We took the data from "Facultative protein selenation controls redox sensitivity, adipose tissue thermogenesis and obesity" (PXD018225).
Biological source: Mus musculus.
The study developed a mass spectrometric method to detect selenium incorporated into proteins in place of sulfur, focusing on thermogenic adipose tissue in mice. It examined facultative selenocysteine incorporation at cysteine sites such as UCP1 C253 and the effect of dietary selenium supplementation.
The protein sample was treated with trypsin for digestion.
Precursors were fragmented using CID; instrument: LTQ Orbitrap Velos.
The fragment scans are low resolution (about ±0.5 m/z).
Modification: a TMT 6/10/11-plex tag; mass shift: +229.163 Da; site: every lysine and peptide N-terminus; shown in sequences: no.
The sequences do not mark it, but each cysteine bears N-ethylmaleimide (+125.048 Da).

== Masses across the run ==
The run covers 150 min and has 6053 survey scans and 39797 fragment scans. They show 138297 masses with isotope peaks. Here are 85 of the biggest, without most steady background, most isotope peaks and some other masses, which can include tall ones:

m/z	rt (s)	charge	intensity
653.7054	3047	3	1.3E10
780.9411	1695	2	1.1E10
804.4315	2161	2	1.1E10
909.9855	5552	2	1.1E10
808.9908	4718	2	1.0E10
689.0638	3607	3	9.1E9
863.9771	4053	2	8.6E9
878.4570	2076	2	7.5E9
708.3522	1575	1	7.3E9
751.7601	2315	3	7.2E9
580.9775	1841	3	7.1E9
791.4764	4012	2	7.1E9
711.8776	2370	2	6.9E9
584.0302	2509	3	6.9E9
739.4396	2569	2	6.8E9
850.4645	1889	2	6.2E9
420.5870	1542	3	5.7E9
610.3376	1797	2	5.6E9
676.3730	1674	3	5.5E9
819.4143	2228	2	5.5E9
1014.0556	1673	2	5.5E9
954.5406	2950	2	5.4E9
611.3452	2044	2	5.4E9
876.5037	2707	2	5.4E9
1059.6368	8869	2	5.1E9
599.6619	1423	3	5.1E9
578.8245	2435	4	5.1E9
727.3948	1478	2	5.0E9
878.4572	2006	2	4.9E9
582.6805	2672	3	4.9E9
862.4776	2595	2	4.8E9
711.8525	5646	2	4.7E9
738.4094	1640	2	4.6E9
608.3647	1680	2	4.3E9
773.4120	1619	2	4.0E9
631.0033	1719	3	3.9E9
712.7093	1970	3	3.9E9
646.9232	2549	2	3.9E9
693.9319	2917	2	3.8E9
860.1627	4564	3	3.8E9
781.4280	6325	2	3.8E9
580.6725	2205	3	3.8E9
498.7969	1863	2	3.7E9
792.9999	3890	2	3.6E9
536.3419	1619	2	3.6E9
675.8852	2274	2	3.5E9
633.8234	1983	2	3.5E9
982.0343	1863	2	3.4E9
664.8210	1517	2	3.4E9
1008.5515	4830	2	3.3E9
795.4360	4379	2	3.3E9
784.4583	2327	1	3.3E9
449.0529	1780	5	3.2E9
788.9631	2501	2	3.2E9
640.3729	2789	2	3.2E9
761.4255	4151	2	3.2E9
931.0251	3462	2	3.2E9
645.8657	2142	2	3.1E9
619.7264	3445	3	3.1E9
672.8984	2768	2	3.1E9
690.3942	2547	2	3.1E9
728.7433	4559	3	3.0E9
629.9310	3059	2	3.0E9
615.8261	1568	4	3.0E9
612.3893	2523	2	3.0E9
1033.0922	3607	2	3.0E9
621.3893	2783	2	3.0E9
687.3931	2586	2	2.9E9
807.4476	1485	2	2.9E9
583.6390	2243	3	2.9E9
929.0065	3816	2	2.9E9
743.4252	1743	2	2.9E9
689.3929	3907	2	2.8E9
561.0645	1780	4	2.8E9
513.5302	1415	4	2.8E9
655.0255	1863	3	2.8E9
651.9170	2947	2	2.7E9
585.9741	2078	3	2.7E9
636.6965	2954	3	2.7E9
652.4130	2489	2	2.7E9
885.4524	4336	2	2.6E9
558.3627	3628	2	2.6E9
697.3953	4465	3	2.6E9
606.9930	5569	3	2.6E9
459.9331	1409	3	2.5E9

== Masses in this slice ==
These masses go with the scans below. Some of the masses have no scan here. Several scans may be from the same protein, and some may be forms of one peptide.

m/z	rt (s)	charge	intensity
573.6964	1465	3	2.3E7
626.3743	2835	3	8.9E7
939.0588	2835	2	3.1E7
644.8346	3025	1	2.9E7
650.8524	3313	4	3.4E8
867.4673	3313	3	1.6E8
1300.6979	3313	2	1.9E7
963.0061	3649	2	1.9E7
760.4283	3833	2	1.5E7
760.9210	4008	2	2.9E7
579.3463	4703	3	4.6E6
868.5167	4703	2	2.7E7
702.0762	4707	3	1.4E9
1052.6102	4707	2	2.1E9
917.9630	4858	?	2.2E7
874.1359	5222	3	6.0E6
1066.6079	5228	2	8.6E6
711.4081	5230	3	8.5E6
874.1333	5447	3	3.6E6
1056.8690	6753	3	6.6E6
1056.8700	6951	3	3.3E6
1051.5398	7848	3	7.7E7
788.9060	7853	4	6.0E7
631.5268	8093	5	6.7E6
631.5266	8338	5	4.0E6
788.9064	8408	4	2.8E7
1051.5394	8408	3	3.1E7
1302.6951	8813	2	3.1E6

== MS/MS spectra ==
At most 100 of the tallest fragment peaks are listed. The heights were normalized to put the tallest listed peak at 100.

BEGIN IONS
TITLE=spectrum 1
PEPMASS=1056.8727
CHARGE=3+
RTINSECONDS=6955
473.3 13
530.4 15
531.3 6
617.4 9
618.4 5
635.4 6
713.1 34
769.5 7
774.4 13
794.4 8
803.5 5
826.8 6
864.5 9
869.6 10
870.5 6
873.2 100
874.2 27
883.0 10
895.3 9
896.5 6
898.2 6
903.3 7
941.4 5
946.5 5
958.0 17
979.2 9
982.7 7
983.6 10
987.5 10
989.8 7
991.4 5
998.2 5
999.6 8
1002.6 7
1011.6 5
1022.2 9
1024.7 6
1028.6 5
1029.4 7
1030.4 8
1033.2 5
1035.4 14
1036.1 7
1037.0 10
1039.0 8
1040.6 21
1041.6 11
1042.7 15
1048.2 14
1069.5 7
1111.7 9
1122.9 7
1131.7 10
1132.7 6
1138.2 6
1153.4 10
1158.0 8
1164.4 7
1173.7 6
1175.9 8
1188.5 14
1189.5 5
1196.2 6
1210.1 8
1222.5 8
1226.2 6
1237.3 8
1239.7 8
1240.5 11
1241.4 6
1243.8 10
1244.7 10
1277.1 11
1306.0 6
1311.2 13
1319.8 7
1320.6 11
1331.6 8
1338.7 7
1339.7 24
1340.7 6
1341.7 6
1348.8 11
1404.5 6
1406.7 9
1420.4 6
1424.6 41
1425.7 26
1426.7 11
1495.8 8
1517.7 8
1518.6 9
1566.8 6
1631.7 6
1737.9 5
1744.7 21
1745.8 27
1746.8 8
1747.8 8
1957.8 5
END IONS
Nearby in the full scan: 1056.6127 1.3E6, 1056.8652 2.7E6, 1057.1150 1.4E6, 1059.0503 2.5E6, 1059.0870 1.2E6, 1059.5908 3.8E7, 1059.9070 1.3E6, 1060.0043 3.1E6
Peptide: CELSSSVQTDINLPYLTM(ox)DASGPK
Estimated confidence: probable
Other possibilities: nothing close
Interpreted peaks:
* 873.2 = b(13)²⁺
* 1424.6 = y(11)
* 713.1 = y(11)²⁺
* 1745.8 = b(13) 13C
* 1425.7 = y(11) 13C
* 1339.7 = b(22)-H2O²⁺
* 1744.7 = b(13)
* 530.4 = y(3)
* 1188.5 = b(8)
* 1311.2 = b(21)-H2O²⁺
* 473.3 = y(2)
* 1320.6 = b(21)²⁺
* 1277.1 = b(20)²⁺
* 1348.8 = b(22)²⁺
* 883.0 = y(14)²⁺
* 1406.7 = y(11)-H2O
* 617.4 = y(4)
* 1517.7 = b(11)
* 1164.4 = y(9)
* 1631.7 = b(12)
* 1404.5 = b(10)
* 531.3 = y(3) 13C
* 1189.5 = b(8) 13C
* 803.5 = y(6)

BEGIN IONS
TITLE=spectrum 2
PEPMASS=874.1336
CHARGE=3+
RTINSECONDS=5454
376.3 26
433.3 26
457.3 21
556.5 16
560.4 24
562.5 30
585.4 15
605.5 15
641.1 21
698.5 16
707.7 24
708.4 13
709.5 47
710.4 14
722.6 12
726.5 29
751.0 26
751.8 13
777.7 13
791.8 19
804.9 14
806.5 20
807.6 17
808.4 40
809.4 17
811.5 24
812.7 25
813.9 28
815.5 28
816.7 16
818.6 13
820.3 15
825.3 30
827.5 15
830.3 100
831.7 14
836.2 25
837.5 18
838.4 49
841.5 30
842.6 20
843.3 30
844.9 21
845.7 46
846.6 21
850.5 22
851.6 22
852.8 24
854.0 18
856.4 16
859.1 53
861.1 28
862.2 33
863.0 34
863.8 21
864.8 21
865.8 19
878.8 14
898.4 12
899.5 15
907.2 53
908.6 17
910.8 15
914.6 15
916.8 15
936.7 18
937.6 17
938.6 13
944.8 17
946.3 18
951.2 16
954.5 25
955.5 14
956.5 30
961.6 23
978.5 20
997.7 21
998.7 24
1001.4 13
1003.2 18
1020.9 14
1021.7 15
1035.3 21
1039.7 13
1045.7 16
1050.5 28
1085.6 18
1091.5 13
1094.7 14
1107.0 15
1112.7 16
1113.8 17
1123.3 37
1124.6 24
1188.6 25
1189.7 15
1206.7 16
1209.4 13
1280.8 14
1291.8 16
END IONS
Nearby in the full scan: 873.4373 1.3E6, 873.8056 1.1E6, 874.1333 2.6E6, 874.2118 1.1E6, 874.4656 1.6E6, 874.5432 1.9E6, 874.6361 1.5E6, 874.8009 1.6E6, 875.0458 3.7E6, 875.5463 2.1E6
Peptide: GAVVGIDLGTTNSCVAVM(ox)EGK
Estimated confidence: confident
Other possibilities: nothing close
Interpreted peaks:
* 907.2 = b(16)²⁺
* 709.5 = y(4)
* 808.4 = y(5)
* 1123.3 = b(20)²⁺
* 562.5 = y(3)
* 956.5 = b(17)²⁺
* 841.5 = b(7)
* 726.5 = b(6)
* 433.3 = y(2)
* 376.3 = y(1)
* 1188.6 = y(8)-H2O
* 457.3 = b(3)
* 842.6 = b(7) 13C
* 978.5 = y(7)
* 809.4 = y(5) 13C
* 1206.7 = y(8)
* 1112.7 = b(10)
* 1189.7 = y(8)-H2O 13C
* 1094.7 = b(19)²⁺ or b(10)-H2O
* 710.4 = y(4) 13C

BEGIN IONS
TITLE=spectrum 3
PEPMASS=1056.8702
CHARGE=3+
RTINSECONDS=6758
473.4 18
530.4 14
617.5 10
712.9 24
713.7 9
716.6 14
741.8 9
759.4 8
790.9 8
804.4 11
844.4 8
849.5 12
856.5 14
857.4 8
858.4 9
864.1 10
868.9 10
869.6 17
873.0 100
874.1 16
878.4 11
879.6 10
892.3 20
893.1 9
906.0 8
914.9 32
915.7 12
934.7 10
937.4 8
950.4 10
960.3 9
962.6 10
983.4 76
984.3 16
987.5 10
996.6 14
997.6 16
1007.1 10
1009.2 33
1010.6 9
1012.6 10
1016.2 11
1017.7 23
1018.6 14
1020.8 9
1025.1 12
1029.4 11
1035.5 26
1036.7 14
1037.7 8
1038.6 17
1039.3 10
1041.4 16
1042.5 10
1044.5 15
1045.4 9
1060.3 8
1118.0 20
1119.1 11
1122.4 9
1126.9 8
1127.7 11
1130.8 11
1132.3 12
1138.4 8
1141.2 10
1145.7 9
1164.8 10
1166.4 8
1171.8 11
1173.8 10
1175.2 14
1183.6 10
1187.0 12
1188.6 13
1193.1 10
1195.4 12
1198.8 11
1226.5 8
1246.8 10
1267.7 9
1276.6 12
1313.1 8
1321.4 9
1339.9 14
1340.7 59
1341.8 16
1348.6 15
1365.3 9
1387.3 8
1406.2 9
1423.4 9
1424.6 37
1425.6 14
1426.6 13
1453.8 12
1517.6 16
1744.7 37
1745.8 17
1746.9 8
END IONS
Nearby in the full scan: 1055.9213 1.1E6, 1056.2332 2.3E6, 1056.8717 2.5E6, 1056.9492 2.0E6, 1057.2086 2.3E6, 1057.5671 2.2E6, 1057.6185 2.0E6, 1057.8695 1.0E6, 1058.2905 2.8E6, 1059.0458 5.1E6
The same precursor as scan 1, but 3 min earlier. The peaks in common include that scan's b(11), b(13), b(13)²⁺, b(20)²⁺, b(22)²⁺, y(11) and y(11)²⁺.
Peptide: CELSSSVQTDINLPYLTM(ox)DASGPK
Estimated confidence: probable
Other possibilities: CELSSSVQTDINLP(ox)YLTMDASGPK (unlikely)
Interpreted peaks (top candidate):
* 873.0 = b(13)²⁺
* 1424.6 = y(11)
* 1744.7 = b(13)
* 712.9 = y(11)²⁺
* 1745.8 = b(13) 13C
* 1517.6 = b(11)
* 1348.6 = b(22)²⁺
* 1425.6 = y(11) 13C
* 1276.6 = b(20)²⁺
* 1183.6 = b(18)²⁺
* 950.4 = y(7)
* 1060.3 = b(7)

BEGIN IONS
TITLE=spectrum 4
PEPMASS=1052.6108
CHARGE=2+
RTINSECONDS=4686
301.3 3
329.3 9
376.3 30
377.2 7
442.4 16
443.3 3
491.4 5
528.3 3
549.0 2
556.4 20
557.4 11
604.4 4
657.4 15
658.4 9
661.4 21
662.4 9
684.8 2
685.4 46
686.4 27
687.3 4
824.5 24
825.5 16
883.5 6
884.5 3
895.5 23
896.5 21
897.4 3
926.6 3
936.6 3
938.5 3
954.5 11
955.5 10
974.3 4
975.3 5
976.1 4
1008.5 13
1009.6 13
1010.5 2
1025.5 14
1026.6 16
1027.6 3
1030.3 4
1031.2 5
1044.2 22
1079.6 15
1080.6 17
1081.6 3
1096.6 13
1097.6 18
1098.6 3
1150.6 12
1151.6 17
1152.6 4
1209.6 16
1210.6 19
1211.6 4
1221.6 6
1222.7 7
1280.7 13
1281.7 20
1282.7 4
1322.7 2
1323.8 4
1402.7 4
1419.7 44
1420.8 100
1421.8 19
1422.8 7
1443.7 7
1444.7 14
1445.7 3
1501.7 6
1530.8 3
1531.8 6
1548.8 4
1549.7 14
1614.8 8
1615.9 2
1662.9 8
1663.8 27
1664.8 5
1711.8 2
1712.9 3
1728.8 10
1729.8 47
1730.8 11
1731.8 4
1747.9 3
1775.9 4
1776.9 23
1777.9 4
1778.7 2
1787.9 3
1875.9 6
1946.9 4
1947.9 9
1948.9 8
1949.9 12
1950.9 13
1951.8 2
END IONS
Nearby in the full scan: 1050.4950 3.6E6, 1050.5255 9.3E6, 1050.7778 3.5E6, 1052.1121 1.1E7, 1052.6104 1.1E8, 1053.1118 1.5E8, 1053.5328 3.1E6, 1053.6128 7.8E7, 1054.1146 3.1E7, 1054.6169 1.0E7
Peptide: VINEPTAAALAYGLDK
Estimated confidence: confident
Other possibilities: nothing close
Interpreted peaks:
* 685.4 = b(4)
* 1419.7 = y(12)
* 376.3 = y(1)
* 686.4 = b(4) 13C
* 824.5 = y(5)
* 895.5 = y(6)
* 661.4 = y(4)
* 556.4 = b(3)
* 1209.6 = b(10)
* 825.5 = y(5) 13C
* 442.4 = b(2)
* 1079.6 = y(8)
* 657.4 = a(4)
* 1025.5 = b(8)
* 1008.5 = y(7) or b(8)-NH3
* 1096.6 = b(9)
* 1280.7 = b(11)
* 1150.6 = y(9)
* 954.5 = b(7)
* 1728.8 = b(15)
* 662.4 = y(4) 13C
* 329.3 = b(1)
* 1662.9 = y(14)
* 377.2 = y(1) 13C
* 1443.7 = b(12)
* 1531.8 = y(13)-NH3
* 883.5 = b(6)
* 491.4 = y(2)
* 1548.8 = y(13)
* 604.4 = y(3)
* 1775.9 = y(15)
* 443.3 = b(2) 13C
* 926.6 = a(7)
* 528.3 = a(3)
* 301.3 = a(1)
* 884.5 = b(6) 13C
* 1530.8 = y(13)-H2O
* 936.6 = b(7)-H2O
* 1322.7 = y(11)

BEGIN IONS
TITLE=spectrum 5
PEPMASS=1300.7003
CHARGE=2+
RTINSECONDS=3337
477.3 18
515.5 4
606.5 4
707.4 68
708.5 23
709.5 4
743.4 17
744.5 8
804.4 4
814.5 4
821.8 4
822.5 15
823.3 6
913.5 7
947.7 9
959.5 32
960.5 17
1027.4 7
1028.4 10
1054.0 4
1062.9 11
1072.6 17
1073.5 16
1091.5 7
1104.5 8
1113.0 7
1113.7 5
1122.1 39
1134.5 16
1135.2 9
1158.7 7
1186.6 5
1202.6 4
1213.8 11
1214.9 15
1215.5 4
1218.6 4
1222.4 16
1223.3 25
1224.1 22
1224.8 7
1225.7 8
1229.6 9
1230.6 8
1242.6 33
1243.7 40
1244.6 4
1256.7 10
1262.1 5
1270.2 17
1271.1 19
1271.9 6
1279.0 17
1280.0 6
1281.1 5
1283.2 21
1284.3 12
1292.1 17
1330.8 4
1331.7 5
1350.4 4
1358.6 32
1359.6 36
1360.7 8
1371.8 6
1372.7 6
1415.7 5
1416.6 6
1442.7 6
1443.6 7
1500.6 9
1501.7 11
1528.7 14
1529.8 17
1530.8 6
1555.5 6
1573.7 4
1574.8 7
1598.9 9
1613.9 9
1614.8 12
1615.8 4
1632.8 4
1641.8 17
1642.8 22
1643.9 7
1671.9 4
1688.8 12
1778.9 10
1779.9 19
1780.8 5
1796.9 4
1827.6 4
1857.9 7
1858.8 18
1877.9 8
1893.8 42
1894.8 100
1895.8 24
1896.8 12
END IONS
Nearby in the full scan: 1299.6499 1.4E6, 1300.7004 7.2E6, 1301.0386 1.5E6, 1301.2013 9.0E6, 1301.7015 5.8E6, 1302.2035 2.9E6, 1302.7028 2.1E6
Peptide: ERVEAVNMAEGIIHDTETK
Estimated confidence: confident
Other possibilities: nothing close
Interpreted peaks:
* 707.4 = y(4)
* 1893.8 = b(15)
* 1122.1 = y(18)²⁺
* 1242.6 = y(9)
* 1358.6 = b(10)
* 959.5 = y(6)
* 708.5 = y(4) 13C
* 1642.8 = b(13) 13C
* 477.3 = y(2)
* 1641.8 = b(13)
* 743.4 = b(4)
* 960.5 = y(6) 13C
* 1072.6 = y(7)
* 822.5 = y(5)
* 1528.7 = b(12)
* 1778.9 = b(14)
* 1613.9 = a(13)
* 1229.6 = b(9)
* 744.5 = b(4) 13C
* 1230.6 = b(9) 13C
* 913.5 = b(6)
* 1027.4 = b(7)
* 1158.7 = b(8)
* 1224.8 = y(9)-H2O
* 1857.9 = y(15)
* 823.3 = y(5) 13C
* 1442.7 = y(11)
* 1371.8 = y(10)
* 1372.7 = y(10) 13C
* 1415.7 = b(11)
* 814.5 = b(5)
* 804.4 = y(5)-H2O
* 1573.7 = y(12)

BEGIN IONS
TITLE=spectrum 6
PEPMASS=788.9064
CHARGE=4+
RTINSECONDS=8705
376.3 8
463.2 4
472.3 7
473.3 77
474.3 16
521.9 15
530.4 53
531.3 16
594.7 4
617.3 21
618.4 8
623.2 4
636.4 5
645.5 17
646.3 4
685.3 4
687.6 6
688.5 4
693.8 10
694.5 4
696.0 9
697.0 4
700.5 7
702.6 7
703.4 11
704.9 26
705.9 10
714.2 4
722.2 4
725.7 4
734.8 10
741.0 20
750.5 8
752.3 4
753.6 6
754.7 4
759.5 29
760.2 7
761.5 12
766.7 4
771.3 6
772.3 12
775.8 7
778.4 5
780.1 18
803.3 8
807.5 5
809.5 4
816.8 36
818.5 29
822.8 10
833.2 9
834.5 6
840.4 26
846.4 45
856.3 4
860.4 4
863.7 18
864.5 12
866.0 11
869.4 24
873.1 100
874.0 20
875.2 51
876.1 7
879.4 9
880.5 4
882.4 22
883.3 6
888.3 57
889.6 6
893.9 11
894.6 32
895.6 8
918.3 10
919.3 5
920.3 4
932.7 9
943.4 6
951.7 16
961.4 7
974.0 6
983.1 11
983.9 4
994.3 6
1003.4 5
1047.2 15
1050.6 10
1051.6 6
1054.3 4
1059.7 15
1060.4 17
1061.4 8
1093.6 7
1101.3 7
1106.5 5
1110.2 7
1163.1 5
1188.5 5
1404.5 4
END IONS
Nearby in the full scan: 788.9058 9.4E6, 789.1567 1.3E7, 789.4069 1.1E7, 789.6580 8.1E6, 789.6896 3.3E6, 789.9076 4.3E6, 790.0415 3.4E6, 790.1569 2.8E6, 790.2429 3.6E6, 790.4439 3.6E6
Against scan 3, the neutral mass is about 15.99 Da lighter. The peaks in common include that scan's b(7) and b(13)²⁺. Shifted by that mass, divided by the ion's charge: that scan's y(11)²⁺ to 704.9.
Peptide: CELSSSVQTDINLPYLTMDASGPK
Estimated confidence: confident
Other possibilities: nothing close
Interpreted peaks:
* 873.1 = b(13)²⁺
* 473.3 = y(2)
* 530.4 = y(3)
* 875.2 = y(14)²⁺
* 846.4 = a(5) or b(20)³⁺
* 816.8 = b(12)²⁺
* 818.5 = y(13)²⁺
* 704.9 = y(11)²⁺
* 617.3 = y(4)
* 1060.4 = b(7)
* 474.3 = y(2) 13C
* 531.3 = y(3) 13C
* 1059.7 = b(16)²⁺
* 1047.2 = y(17)²⁺
* 761.5 = y(12)²⁺
* 866.0 = y(14)-H2O²⁺
* 983.1 = y(16)²⁺
* 1050.6 = b(16)-H2O²⁺
* 932.7 = y(15)²⁺
* 376.3 = y(1)
* 1061.4 = b(7) 13C
* 803.3 = y(6)
* 618.4 = y(4) 13C
* 700.5 = b(3)
* 961.4 = b(6)
* 1110.2 = b(17)²⁺
* 943.4 = b(6)-H2O
* 1188.5 = b(8)
* 1404.5 = b(10)

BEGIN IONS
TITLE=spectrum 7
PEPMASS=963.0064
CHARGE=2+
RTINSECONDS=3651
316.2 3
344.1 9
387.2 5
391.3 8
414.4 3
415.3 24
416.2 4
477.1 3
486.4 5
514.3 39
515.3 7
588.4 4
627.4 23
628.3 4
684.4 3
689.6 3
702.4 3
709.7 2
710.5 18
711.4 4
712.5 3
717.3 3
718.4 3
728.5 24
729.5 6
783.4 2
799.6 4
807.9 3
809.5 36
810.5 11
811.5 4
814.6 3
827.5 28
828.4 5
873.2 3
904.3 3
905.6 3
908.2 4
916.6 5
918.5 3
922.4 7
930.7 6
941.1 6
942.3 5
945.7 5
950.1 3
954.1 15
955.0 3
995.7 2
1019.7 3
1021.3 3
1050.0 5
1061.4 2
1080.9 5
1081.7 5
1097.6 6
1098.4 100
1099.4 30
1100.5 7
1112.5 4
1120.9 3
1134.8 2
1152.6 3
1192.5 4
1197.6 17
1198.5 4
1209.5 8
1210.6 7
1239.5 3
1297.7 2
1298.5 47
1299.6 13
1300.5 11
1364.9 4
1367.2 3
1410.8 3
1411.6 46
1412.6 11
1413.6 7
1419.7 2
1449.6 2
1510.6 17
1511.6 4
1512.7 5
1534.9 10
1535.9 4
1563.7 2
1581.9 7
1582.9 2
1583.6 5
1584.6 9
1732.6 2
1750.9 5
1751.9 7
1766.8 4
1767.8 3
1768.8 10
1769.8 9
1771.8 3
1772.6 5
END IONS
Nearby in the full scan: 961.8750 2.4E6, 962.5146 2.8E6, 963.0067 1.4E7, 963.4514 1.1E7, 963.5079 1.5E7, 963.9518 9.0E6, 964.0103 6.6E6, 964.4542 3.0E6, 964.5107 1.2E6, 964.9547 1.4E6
Peptide: NAVITVPAYFNDSQ(deam)R
Estimated confidence: confident
Other possibilities: nothing close
Interpreted peaks:
* 1098.4 = y(9)
* 1298.5 = y(11)
* 1411.6 = y(12)
* 514.3 = b(3)
* 809.5 = b(6)-H2O
* 1099.4 = y(9) 13C
* 827.5 = b(6)
* 415.3 = b(2)
* 728.5 = b(5)
* 627.4 = b(4)
* 710.5 = b(5)-H2O
* 1197.6 = y(10)
* 1510.6 = y(13)
* 954.1 = precursor-H2O²⁺
* 1299.6 = y(11) 13C
* 1412.6 = y(12) 13C
* 1534.9 = b(12)
* 344.1 = b(1)
* 391.3 = y(3)
* 1581.9 = y(14)
* 515.3 = b(3) 13C
* 729.5 = b(5) 13C
* 828.4 = b(6) 13C
* 387.2 = a(2)
* 486.4 = a(3)
* 1750.9 = b(14)
* 416.2 = b(2) 13C
* 1511.6 = y(13) 13C
* 799.6 = a(6)
* 628.3 = b(4) 13C
* 1535.9 = b(12) 13C
* 1198.5 = y(10) 13C
* 316.2 = a(1)
* 1582.9 = y(14) 13C
* 995.7 = b(8)
* 1563.7 = y(14)-H2O
* 1419.7 = b(11)

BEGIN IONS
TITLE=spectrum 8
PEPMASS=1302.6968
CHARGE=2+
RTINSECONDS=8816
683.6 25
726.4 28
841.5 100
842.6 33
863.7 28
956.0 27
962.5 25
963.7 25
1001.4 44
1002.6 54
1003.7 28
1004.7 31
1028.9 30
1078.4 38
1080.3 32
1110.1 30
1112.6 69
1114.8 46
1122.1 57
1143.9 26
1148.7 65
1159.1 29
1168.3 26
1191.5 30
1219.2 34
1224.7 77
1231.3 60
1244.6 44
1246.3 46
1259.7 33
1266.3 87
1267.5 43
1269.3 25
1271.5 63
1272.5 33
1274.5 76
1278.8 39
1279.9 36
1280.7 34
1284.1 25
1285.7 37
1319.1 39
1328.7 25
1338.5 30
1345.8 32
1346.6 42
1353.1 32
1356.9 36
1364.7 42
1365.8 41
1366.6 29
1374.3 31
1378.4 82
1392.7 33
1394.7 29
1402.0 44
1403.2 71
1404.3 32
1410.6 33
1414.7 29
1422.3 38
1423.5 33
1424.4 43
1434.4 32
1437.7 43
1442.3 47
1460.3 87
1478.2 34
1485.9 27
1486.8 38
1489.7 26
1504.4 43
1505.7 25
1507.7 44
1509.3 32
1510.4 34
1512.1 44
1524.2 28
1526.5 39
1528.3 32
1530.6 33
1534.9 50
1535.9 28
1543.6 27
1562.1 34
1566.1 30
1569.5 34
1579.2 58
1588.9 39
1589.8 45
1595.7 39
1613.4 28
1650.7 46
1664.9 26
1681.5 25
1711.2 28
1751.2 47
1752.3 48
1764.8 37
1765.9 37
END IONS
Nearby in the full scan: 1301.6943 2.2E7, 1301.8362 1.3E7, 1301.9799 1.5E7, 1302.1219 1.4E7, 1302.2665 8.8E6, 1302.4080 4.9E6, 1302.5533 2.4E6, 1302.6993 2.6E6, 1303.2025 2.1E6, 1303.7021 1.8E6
Relative to scan 2, this peptide measures about 16.00 Da lighter. The peaks in common include scan 2's b(6), b(7) and b(10). Shifted by that mass: scan 2's y(7) to 962.5.
Peptide: GAVVGIDLGTTNSCVAVMEGK
Estimated confidence: probable
Other possibilities: nothing close
Interpreted peaks:
* 841.5 = b(7)
* 1112.6 = b(10)
* 1650.7 = y(13)
* 842.6 = b(7) 13C
* 1414.7 = b(13)
* 726.4 = b(6)
* 863.7 = y(6)
* 962.5 = y(7)

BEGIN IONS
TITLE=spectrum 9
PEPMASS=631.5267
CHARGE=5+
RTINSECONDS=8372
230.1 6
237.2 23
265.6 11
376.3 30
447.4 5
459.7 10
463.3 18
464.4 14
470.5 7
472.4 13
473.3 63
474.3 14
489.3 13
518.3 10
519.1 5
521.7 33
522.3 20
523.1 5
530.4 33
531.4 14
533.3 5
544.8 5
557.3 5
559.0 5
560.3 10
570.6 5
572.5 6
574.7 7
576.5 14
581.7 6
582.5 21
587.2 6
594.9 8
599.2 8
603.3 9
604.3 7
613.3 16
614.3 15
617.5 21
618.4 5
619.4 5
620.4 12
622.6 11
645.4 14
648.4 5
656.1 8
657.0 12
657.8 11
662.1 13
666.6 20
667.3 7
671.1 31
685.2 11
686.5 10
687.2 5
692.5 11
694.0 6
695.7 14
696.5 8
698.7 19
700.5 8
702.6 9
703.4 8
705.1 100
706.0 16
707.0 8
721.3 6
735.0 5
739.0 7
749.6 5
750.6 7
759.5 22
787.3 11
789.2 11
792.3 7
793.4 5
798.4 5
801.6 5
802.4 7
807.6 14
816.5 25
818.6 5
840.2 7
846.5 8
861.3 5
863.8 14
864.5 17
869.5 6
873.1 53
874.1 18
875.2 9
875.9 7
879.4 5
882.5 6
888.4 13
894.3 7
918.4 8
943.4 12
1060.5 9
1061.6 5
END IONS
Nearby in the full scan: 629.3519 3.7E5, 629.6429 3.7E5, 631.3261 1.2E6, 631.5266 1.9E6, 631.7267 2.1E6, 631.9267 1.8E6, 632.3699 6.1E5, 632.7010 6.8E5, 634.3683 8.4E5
Peptide: CELSSSVQTDINLPYLTMDASGPK via the M+1 peak
Estimated confidence: confident
Other possibilities: nothing close
Interpreted peaks:
* 705.1 = y(11)²⁺
* 473.3 = y(2)
* 873.1 = b(13)²⁺
* 530.4 = y(3)
* 376.3 = y(1)
* 816.5 = b(12)²⁺
* 237.2 = y(2)²⁺
* 617.5 = y(4)
* 807.6 = b(12)-H2O²⁺
* 531.4 = y(3) 13C
* 474.3 = y(2) 13C
* 943.4 = b(6)-H2O
* 787.3 = b(4)
* 1060.5 = b(7)
* 700.5 = b(3)
* 587.2 = b(2)
* 818.6 = y(13)²⁺
* 1061.6 = b(7) 13C
* 618.4 = y(4) 13C

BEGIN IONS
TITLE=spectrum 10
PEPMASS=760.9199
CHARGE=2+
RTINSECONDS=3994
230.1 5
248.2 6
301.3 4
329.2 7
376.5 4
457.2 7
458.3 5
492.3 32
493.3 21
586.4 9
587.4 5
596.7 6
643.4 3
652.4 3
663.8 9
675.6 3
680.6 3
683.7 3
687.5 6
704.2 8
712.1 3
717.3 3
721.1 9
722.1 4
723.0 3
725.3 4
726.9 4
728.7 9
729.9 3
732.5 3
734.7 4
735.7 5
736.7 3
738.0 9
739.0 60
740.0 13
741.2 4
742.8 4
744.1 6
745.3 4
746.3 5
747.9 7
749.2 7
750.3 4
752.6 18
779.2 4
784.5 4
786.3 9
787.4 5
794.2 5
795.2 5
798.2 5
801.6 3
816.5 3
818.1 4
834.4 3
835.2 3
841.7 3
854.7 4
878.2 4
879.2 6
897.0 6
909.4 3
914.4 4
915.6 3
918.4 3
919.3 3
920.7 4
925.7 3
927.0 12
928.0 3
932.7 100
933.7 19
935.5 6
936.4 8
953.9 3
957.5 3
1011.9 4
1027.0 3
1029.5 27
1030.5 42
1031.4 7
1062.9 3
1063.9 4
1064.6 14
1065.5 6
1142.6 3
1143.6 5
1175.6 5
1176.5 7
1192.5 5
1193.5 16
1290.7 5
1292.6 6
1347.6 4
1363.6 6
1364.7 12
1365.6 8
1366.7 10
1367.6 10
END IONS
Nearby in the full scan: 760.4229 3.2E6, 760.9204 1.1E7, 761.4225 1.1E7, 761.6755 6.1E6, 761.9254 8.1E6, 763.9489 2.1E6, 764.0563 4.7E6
Peptide: VQQ(deam)TVQDLFGR
Estimated confidence: probable
Other possibilities: nothing close
Interpreted peaks:
* 492.3 = y(4)
* 1029.5 = b(7)
* 1064.6 = y(9)
* 786.3 = b(5)
* 586.4 = b(3)
* 457.2 = b(2)
* 329.2 = b(1)
* 935.5 = y(8)
* 1065.5 = y(9) 13C
* 687.5 = b(4)
* 1175.6 = y(10)-NH3
* 1192.5 = y(10)
* 787.4 = b(5) 13C
* 301.3 = a(1)
* 914.4 = b(6)
* 816.5 = y(7)-H2O
* 717.3 = y(6)-H2O
* 1142.6 = b(8)
* 834.4 = y(7)

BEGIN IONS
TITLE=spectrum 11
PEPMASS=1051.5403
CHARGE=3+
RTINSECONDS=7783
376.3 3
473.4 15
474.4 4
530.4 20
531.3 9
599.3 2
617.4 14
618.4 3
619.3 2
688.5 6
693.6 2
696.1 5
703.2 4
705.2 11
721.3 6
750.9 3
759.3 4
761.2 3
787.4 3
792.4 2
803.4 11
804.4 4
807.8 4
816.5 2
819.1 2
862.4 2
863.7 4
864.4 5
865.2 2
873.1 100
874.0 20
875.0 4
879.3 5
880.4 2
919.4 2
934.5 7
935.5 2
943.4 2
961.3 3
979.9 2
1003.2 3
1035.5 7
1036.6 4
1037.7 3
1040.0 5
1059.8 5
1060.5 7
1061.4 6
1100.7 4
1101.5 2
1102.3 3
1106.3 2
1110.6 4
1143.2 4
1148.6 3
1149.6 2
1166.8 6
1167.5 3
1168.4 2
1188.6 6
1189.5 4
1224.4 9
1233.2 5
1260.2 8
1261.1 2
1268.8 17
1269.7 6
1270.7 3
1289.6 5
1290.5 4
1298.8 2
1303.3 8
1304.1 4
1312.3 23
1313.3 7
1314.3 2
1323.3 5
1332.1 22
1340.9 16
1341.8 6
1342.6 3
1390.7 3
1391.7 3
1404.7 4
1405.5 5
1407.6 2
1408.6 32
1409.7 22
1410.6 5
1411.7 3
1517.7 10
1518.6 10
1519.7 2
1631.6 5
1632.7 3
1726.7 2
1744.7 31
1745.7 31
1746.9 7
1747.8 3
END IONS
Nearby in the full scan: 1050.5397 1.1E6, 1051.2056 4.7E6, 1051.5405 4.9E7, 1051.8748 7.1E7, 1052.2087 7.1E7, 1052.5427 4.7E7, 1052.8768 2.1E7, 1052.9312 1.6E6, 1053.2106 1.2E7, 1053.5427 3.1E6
The same neutral mass as scan 6, in a different charge state, but 15 min earlier. The peaks in common include that scan's b(10), b(13)²⁺, y(1), y(2), y(3), y(4), y(6) and y(11)²⁺.
Peptide: CELSSSVQTDINLPYLTMDASGPK
Estimated confidence: confident
Other possibilities: nothing close
Interpreted peaks:
* 873.1 = b(13)²⁺
* 1408.6 = y(11)
* 1745.7 = b(13) 13C
* 1744.7 = b(13)
* 1312.3 = b(21)²⁺
* 1409.7 = y(11) 13C
* 1332.1 = b(22)-H2O²⁺ or b(22)-NH3²⁺
* 530.4 = y(3)
* 1268.8 = b(20)²⁺
* 1340.9 = b(22)²⁺
* 473.4 = y(2)
* 617.4 = y(4)
* 705.2 = y(11)²⁺
* 803.4 = y(6)
* 1518.6 = b(11) 13C
* 1517.7 = b(11)
* 531.3 = y(3) 13C
* 1303.3 = b(21)-H2O²⁺
* 1060.5 = b(7)
* 934.5 = y(7)
* 1035.5 = y(8)
* 1061.4 = b(7) 13C
* 1188.6 = b(8)
* 688.5 = y(5)
* 1289.6 = b(9)
* 1233.2 = b(19)²⁺
* 1404.7 = b(10)
* 1189.5 = b(8) 13C
* 1036.6 = y(8) 13C
* 1290.5 = b(9) 13C
* 474.4 = y(2) 13C
* 804.4 = y(6) 13C
* 1148.6 = y(9)
* 961.3 = b(6)
* 1390.7 = y(11)-H2O
* 618.4 = y(4) 13C
* 376.3 = y(1)
* 787.4 = b(4)
* 935.5 = y(7) 13C
* 943.4 = b(6)-H2O
* 1149.6 = y(9) 13C

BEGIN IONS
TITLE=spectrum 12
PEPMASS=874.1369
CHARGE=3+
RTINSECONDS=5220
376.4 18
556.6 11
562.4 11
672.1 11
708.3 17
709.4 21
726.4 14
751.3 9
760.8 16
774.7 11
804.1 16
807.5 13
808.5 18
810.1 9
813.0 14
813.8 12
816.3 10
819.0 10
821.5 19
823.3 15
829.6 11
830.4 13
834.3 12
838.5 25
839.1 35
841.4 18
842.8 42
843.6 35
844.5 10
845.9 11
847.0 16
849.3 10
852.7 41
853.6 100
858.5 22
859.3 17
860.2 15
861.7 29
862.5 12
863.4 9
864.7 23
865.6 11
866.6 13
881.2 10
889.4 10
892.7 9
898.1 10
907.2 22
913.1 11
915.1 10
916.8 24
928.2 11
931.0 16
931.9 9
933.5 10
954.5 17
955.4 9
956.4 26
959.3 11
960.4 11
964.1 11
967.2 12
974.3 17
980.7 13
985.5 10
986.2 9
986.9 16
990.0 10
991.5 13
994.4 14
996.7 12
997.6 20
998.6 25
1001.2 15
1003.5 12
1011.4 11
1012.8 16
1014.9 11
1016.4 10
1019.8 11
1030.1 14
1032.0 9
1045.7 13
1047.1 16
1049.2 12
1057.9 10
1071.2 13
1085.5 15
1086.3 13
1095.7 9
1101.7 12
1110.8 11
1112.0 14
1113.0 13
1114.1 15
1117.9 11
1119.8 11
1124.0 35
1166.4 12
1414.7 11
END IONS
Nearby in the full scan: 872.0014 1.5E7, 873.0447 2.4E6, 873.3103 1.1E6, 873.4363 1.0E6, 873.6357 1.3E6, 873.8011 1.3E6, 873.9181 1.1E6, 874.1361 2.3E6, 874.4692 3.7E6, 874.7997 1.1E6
The same precursor as scan 2, but 4 min earlier. Shared peaks include scan 2's b(6), b(7), b(16)²⁺, y(1), y(3), y(4) and y(5).
Peptide: GAVVGIDLGTTNSCVAVM(ox)EGK
Estimated confidence: probable
Other possibilities: nothing close
Interpreted peaks:
* 907.2 = b(16)²⁺
* 709.4 = y(4)
* 376.4 = y(1)
* 808.5 = y(5)
* 841.4 = b(7)
* 954.5 = b(8)
* 1030.1 = b(18)²⁺
* 726.4 = b(6)
* 1414.7 = b(13)
* 562.4 = y(3)
* 955.4 = b(8) 13C

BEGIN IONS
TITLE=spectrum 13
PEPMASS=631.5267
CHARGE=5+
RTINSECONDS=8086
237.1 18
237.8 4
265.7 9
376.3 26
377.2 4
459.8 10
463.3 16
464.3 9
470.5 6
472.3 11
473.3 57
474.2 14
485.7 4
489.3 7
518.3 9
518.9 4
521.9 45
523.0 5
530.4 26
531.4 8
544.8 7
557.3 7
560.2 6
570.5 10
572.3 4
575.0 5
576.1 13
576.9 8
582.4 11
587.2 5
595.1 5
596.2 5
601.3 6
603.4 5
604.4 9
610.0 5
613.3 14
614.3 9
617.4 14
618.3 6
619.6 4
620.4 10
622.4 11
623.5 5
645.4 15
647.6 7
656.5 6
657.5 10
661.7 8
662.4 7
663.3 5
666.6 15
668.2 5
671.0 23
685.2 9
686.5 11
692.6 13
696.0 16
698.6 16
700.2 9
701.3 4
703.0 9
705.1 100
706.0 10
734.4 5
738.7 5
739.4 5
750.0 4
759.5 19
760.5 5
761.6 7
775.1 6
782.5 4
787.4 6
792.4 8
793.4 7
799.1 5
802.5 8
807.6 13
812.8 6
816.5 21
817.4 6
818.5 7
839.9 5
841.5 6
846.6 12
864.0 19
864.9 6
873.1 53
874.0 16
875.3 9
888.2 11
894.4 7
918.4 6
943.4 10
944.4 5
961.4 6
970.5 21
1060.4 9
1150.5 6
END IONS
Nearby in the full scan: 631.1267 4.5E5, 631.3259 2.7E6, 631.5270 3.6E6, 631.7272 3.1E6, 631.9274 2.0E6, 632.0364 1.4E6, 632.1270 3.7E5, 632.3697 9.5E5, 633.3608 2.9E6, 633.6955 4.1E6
Peptide: CELSSSVQTDINLPYLTMDASGPK via the M+1 peak
Estimated confidence: confident
Other possibilities: nothing close
Interpreted peaks:
* 705.1 = y(11)²⁺
* 473.3 = y(2)
* 873.1 = b(13)²⁺
* 530.4 = y(3)
* 376.3 = y(1)
* 816.5 = b(12)²⁺
* 864.0 = b(13)-H2O²⁺
* 237.1 = y(2)²⁺
* 474.2 = y(2) 13C
* 617.4 = y(4)
* 807.6 = b(12)-H2O²⁺
* 943.4 = b(6)-H2O
* 700.2 = b(3)
* 265.7 = y(3)²⁺
* 1060.4 = b(7)
* 518.3 = y(8)²⁺
* 531.4 = y(3) 13C
* 818.5 = y(13)²⁺
* 618.3 = y(4) 13C
* 787.4 = b(4)
* 961.4 = b(6)
* 587.2 = b(2)
* 944.4 = b(6)-H2O 13C
* 701.3 = b(3) 13C
* 377.2 = y(1) 13C

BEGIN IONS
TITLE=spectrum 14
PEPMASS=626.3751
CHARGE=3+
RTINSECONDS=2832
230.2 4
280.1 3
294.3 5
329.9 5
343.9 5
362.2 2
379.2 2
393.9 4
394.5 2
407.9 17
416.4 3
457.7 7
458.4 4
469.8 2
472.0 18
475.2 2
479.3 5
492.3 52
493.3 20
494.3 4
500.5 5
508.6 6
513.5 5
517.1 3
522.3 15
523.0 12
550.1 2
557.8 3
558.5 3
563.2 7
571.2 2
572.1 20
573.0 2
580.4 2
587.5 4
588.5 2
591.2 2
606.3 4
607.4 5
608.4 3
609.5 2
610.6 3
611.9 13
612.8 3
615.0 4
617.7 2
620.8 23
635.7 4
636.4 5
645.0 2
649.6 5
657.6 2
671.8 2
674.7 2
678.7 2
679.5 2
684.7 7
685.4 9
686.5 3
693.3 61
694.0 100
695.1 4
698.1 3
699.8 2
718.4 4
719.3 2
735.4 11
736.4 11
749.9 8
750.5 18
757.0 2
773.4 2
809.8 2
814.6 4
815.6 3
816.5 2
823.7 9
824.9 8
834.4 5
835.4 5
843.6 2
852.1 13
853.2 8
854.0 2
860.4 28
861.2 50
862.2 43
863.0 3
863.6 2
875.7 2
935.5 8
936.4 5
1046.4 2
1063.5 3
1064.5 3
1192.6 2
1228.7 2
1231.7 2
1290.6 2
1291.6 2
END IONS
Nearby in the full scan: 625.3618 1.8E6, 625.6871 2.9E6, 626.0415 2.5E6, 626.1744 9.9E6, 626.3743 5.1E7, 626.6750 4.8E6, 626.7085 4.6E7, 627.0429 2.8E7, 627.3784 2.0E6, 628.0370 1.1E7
Compared with scan 10, this peptide measures about 356.28 Da heavier. Recurring here: scan 10's y(4), y(7) and y(8).
Peptide: KVQQTVQDLFGR
Estimated confidence: confident
Other possibilities: nothing close
Interpreted peaks:
* 693.3 = b(8)²⁺
* 492.3 = y(4)
* 620.8 = precursor-H2O³⁺
* 572.1 = b(6)²⁺
* 493.3 = y(4) 13C
* 472.0 = b(4)²⁺
* 407.9 = b(3)²⁺
* 522.3 = b(5)²⁺
* 852.1 = b(11)²⁺
* 735.4 = y(6)
* 823.7 = b(10)²⁺
* 749.9 = b(9)²⁺
* 935.5 = y(8)
* 834.4 = y(7)
* 936.4 = y(8) 13C
* 607.4 = y(5)
* 587.5 = b(1)
* 814.6 = b(3)
* 1063.5 = y(9)
* 608.4 = y(5) 13C
* 379.2 = y(3)
* 588.5 = b(1) 13C

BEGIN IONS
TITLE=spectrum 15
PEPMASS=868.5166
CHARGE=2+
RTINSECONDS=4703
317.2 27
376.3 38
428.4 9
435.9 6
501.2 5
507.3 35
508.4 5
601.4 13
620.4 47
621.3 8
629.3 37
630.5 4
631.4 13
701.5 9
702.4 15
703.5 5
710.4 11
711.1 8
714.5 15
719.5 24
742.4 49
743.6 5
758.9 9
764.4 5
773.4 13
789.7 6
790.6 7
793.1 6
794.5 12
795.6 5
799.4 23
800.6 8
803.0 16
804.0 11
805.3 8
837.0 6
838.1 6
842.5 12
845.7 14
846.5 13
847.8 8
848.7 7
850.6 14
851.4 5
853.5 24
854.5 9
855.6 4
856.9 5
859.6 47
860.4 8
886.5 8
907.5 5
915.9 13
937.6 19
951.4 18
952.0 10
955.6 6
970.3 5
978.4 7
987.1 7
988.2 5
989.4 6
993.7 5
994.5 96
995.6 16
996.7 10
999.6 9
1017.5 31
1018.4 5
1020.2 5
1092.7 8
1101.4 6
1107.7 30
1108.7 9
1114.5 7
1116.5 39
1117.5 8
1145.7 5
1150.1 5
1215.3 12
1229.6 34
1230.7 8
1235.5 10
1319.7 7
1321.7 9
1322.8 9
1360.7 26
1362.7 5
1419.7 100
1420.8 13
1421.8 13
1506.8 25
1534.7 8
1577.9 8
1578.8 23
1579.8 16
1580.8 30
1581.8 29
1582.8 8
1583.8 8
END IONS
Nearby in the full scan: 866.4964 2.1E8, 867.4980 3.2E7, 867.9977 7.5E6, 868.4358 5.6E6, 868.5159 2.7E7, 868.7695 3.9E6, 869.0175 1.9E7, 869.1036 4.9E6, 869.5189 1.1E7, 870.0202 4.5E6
Peptide: SPSQIGAFVLMK
Estimated confidence: confident
Other possibilities: nothing close
Interpreted peaks:
* 1419.7 = y(11)
* 994.5 = y(7)
* 742.4 = b(5)
* 859.6 = precursor-H2O²⁺
* 620.4 = y(3)
* 1116.5 = b(9)
* 376.3 = y(1)
* 629.3 = b(4)
* 507.3 = y(2)
* 1229.6 = b(10)
* 1017.5 = b(8)
* 1107.7 = y(8)
* 317.2 = b(1)
* 1360.7 = b(11)
* 719.5 = y(4)
* 853.5 = b(7)-NH3
* 799.4 = b(6)
* 937.6 = y(6)
* 995.6 = y(7) 13C
* 714.5 = a(5)
* 702.4 = y(4)-NH3
* 1420.8 = y(11) 13C
* 601.4 = a(4)
* 842.5 = a(7)
* 710.4 = y(11)²⁺
* 1322.8 = y(10)
* 854.5 = b(7)-NH3 13C
* 999.6 = b(8)-H2O
* 1108.7 = y(8) 13C
* 701.5 = y(4)-H2O
* 1230.7 = b(10) 13C
* 800.6 = b(6) 13C
* 1117.5 = b(9) 13C
* 621.3 = y(3) 13C
* 501.2 = b(3)
* 743.6 = b(5) 13C
* 508.4 = y(2) 13C
* 703.5 = y(4)-NH3 13C
* 1018.4 = b(8) 13C
* 630.5 = b(4) 13C

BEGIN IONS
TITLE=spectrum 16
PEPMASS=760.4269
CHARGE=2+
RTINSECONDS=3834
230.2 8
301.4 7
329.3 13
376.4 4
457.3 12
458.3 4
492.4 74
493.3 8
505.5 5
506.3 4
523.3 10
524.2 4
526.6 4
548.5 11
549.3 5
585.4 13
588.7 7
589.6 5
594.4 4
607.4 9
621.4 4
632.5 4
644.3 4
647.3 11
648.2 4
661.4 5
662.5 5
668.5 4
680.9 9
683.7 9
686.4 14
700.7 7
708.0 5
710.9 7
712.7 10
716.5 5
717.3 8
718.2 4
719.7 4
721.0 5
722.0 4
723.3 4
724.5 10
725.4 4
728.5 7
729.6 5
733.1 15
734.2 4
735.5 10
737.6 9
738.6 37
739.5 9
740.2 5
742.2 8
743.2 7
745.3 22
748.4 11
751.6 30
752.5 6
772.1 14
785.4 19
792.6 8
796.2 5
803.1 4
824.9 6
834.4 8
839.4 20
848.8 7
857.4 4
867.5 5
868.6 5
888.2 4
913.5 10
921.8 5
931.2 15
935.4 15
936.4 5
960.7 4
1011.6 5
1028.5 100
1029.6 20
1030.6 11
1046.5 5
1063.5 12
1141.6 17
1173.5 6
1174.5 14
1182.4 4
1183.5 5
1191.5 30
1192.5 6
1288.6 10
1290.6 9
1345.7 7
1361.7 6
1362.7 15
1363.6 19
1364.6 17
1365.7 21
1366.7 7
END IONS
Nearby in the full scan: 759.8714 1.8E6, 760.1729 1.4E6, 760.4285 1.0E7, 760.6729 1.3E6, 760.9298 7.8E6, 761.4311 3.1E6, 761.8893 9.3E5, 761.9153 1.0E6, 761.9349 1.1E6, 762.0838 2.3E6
Against scan 10, this peptide measures about 0.99 Da lighter. The peaks in common include scan 10's b(1), b(2), y(4), y(7) and y(8).
Peptide: VQQTVQDLFGR
Estimated confidence: confident
Other possibilities: nothing close
Interpreted peaks:
* 1028.5 = b(7)
* 492.4 = y(4)
* 751.6 = precursor-H2O²⁺
* 1191.5 = y(10)
* 1029.6 = b(7) 13C
* 785.4 = b(5)
* 1141.6 = b(8)
* 935.4 = y(8)
* 686.4 = b(4)
* 1174.5 = y(10)-NH3
* 585.4 = b(3)
* 329.3 = b(1)
* 457.3 = b(2)
* 1063.5 = y(9)
* 735.5 = y(6)
* 523.3 = y(9)-H2O²⁺
* 913.5 = b(6)
* 1288.6 = b(9)
* 607.4 = y(5)
* 717.3 = y(6)-H2O
* 493.3 = y(4) 13C
* 834.4 = y(7)
* 1345.7 = b(10)
* 1173.5 = y(10)-H2O
* 1192.5 = y(10) 13C
* 1046.5 = y(9)-NH3
* 936.4 = y(8) 13C
* 1011.6 = b(7)-NH3
* 458.3 = b(2) 13C
* 668.5 = b(4)-H2O

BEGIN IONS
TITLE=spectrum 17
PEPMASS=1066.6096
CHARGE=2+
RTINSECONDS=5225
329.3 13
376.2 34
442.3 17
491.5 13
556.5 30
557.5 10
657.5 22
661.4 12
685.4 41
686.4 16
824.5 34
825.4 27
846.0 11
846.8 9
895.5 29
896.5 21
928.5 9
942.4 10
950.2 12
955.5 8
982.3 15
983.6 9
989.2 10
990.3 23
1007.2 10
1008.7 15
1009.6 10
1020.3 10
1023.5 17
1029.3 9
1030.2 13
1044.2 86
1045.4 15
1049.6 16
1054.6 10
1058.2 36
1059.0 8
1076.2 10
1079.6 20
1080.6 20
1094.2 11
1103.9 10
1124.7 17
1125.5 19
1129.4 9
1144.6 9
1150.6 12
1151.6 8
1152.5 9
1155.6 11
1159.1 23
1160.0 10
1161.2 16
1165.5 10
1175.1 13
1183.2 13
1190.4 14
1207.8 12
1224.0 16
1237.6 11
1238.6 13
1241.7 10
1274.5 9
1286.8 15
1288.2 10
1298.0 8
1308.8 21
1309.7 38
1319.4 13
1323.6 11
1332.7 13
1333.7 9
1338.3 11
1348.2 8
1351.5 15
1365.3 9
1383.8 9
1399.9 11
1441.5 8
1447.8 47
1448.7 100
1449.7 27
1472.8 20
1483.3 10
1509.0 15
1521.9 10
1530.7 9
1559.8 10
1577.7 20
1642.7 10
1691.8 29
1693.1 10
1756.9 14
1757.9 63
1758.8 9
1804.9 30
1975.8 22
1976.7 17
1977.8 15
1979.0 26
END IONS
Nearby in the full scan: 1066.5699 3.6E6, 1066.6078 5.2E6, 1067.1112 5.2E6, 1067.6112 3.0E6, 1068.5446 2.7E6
Against scan 4, the neutral mass is about 28.00 Da heavier. The peaks in common include that scan's b(3), b(4), y(1), y(4), y(5), y(6), y(8) and y(9). Shifted by that mass: scan 4's b(9) to 1124.7, b(10) to 1237.6, b(11) to 1308.8, b(15) to 1756.9, y(12) to 1447.8.
Peptide: VINEPT(fo)AAALAYGLDK
Estimated confidence: probable
Other possibilities: nothing close
Interpreted peaks:
* 1447.8 = y(12)
* 685.4 = b(4)
* 824.5 = y(5)
* 376.2 = y(1)
* 556.5 = b(3)
* 895.5 = y(6)
* 1308.8 = b(11)
* 896.5 = y(6) 13C
* 1079.6 = y(8)
* 1124.7 = b(9)
* 442.3 = b(2)
* 686.4 = b(4) 13C
* 1008.7 = y(7)
* 1756.9 = b(15)
* 329.3 = b(1)
* 1332.7 = y(11)-H2O
* 1150.6 = y(9)
* 661.4 = y(4)
* 1237.6 = b(10)
* 846.0 = y(14)²⁺
* 1009.6 = y(7) 13C
* 557.5 = b(3) 13C
* 1559.8 = y(13)-NH3
* 1333.7 = y(11)-H2O 13C
* 1151.6 = y(9) 13C

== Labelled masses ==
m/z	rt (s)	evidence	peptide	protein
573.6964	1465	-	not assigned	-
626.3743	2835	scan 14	KVQQTVQDLFGR	Hspa9
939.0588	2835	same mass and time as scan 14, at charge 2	KVQQTVQDLFGR	Hspa9
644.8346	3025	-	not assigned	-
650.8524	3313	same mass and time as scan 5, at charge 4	ERVEAVNMAEGIIHDTETK	Hspa9
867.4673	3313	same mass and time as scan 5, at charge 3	ERVEAVNMAEGIIHDTETK	Hspa9
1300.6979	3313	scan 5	ERVEAVNMAEGIIHDTETK	Hspa9
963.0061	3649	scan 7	NAVITVPAYFNDSQ(deam)R	Hspa9 (or a close relative)
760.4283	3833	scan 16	VQQTVQDLFGR	Hspa9
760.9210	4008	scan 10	VQQ(deam)TVQDLFGR	Hspa9
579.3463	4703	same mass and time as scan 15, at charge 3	SPSQIGAFVLMK	Hspa9
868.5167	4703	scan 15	SPSQIGAFVLMK	Hspa9
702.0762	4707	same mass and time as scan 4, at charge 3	VINEPTAAALAYGLDK	Hspa9
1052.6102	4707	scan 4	VINEPTAAALAYGLDK	Hspa9
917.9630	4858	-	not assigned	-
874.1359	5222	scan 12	GAVVGIDLGTTNSCVAVM(ox)EGK	Hspa9
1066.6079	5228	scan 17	VINEPT(fo)AAALAYGLDK	Hspa9
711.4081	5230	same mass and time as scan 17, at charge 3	VINEPT(fo)AAALAYGLDK	Hspa9
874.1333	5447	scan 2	GAVVGIDLGTTNSCVAVM(ox)EGK	Hspa9
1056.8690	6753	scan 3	CELSSSVQTDINLPYLTM(ox)DASGPK (site uncertain)	Hspa9
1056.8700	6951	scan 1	CELSSSVQTDINLPYLTM(ox)DASGPK	Hspa9
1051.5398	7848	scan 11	CELSSSVQTDINLPYLTMDASGPK	Hspa9
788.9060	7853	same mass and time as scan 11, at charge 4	CELSSSVQTDINLPYLTMDASGPK	Hspa9
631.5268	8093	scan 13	CELSSSVQTDINLPYLTMDASGPK via the M+1 peak	Hspa9
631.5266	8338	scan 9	CELSSSVQTDINLPYLTMDASGPK via the M+1 peak	Hspa9
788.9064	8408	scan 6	CELSSSVQTDINLPYLTMDASGPK	Hspa9
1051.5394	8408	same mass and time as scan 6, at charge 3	CELSSSVQTDINLPYLTMDASGPK	Hspa9
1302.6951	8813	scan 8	GAVVGIDLGTTNSCVAVMEGK	Hspa9

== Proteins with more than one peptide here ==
- Scans 1, 2, 3, 4, 5, 6, 7, 8, 9, 10, 11, 12, 13, 14, 15, 16 and 17: 8 peptides of Stress-70 protein, mitochondrial (Hspa9, P38647). These scans cover residues 53-73, 162-173, 188-202, 219-234, 317-340, 394-405 and 577-595 of its 679 residues. 1 of the peptides could also come from a close relative.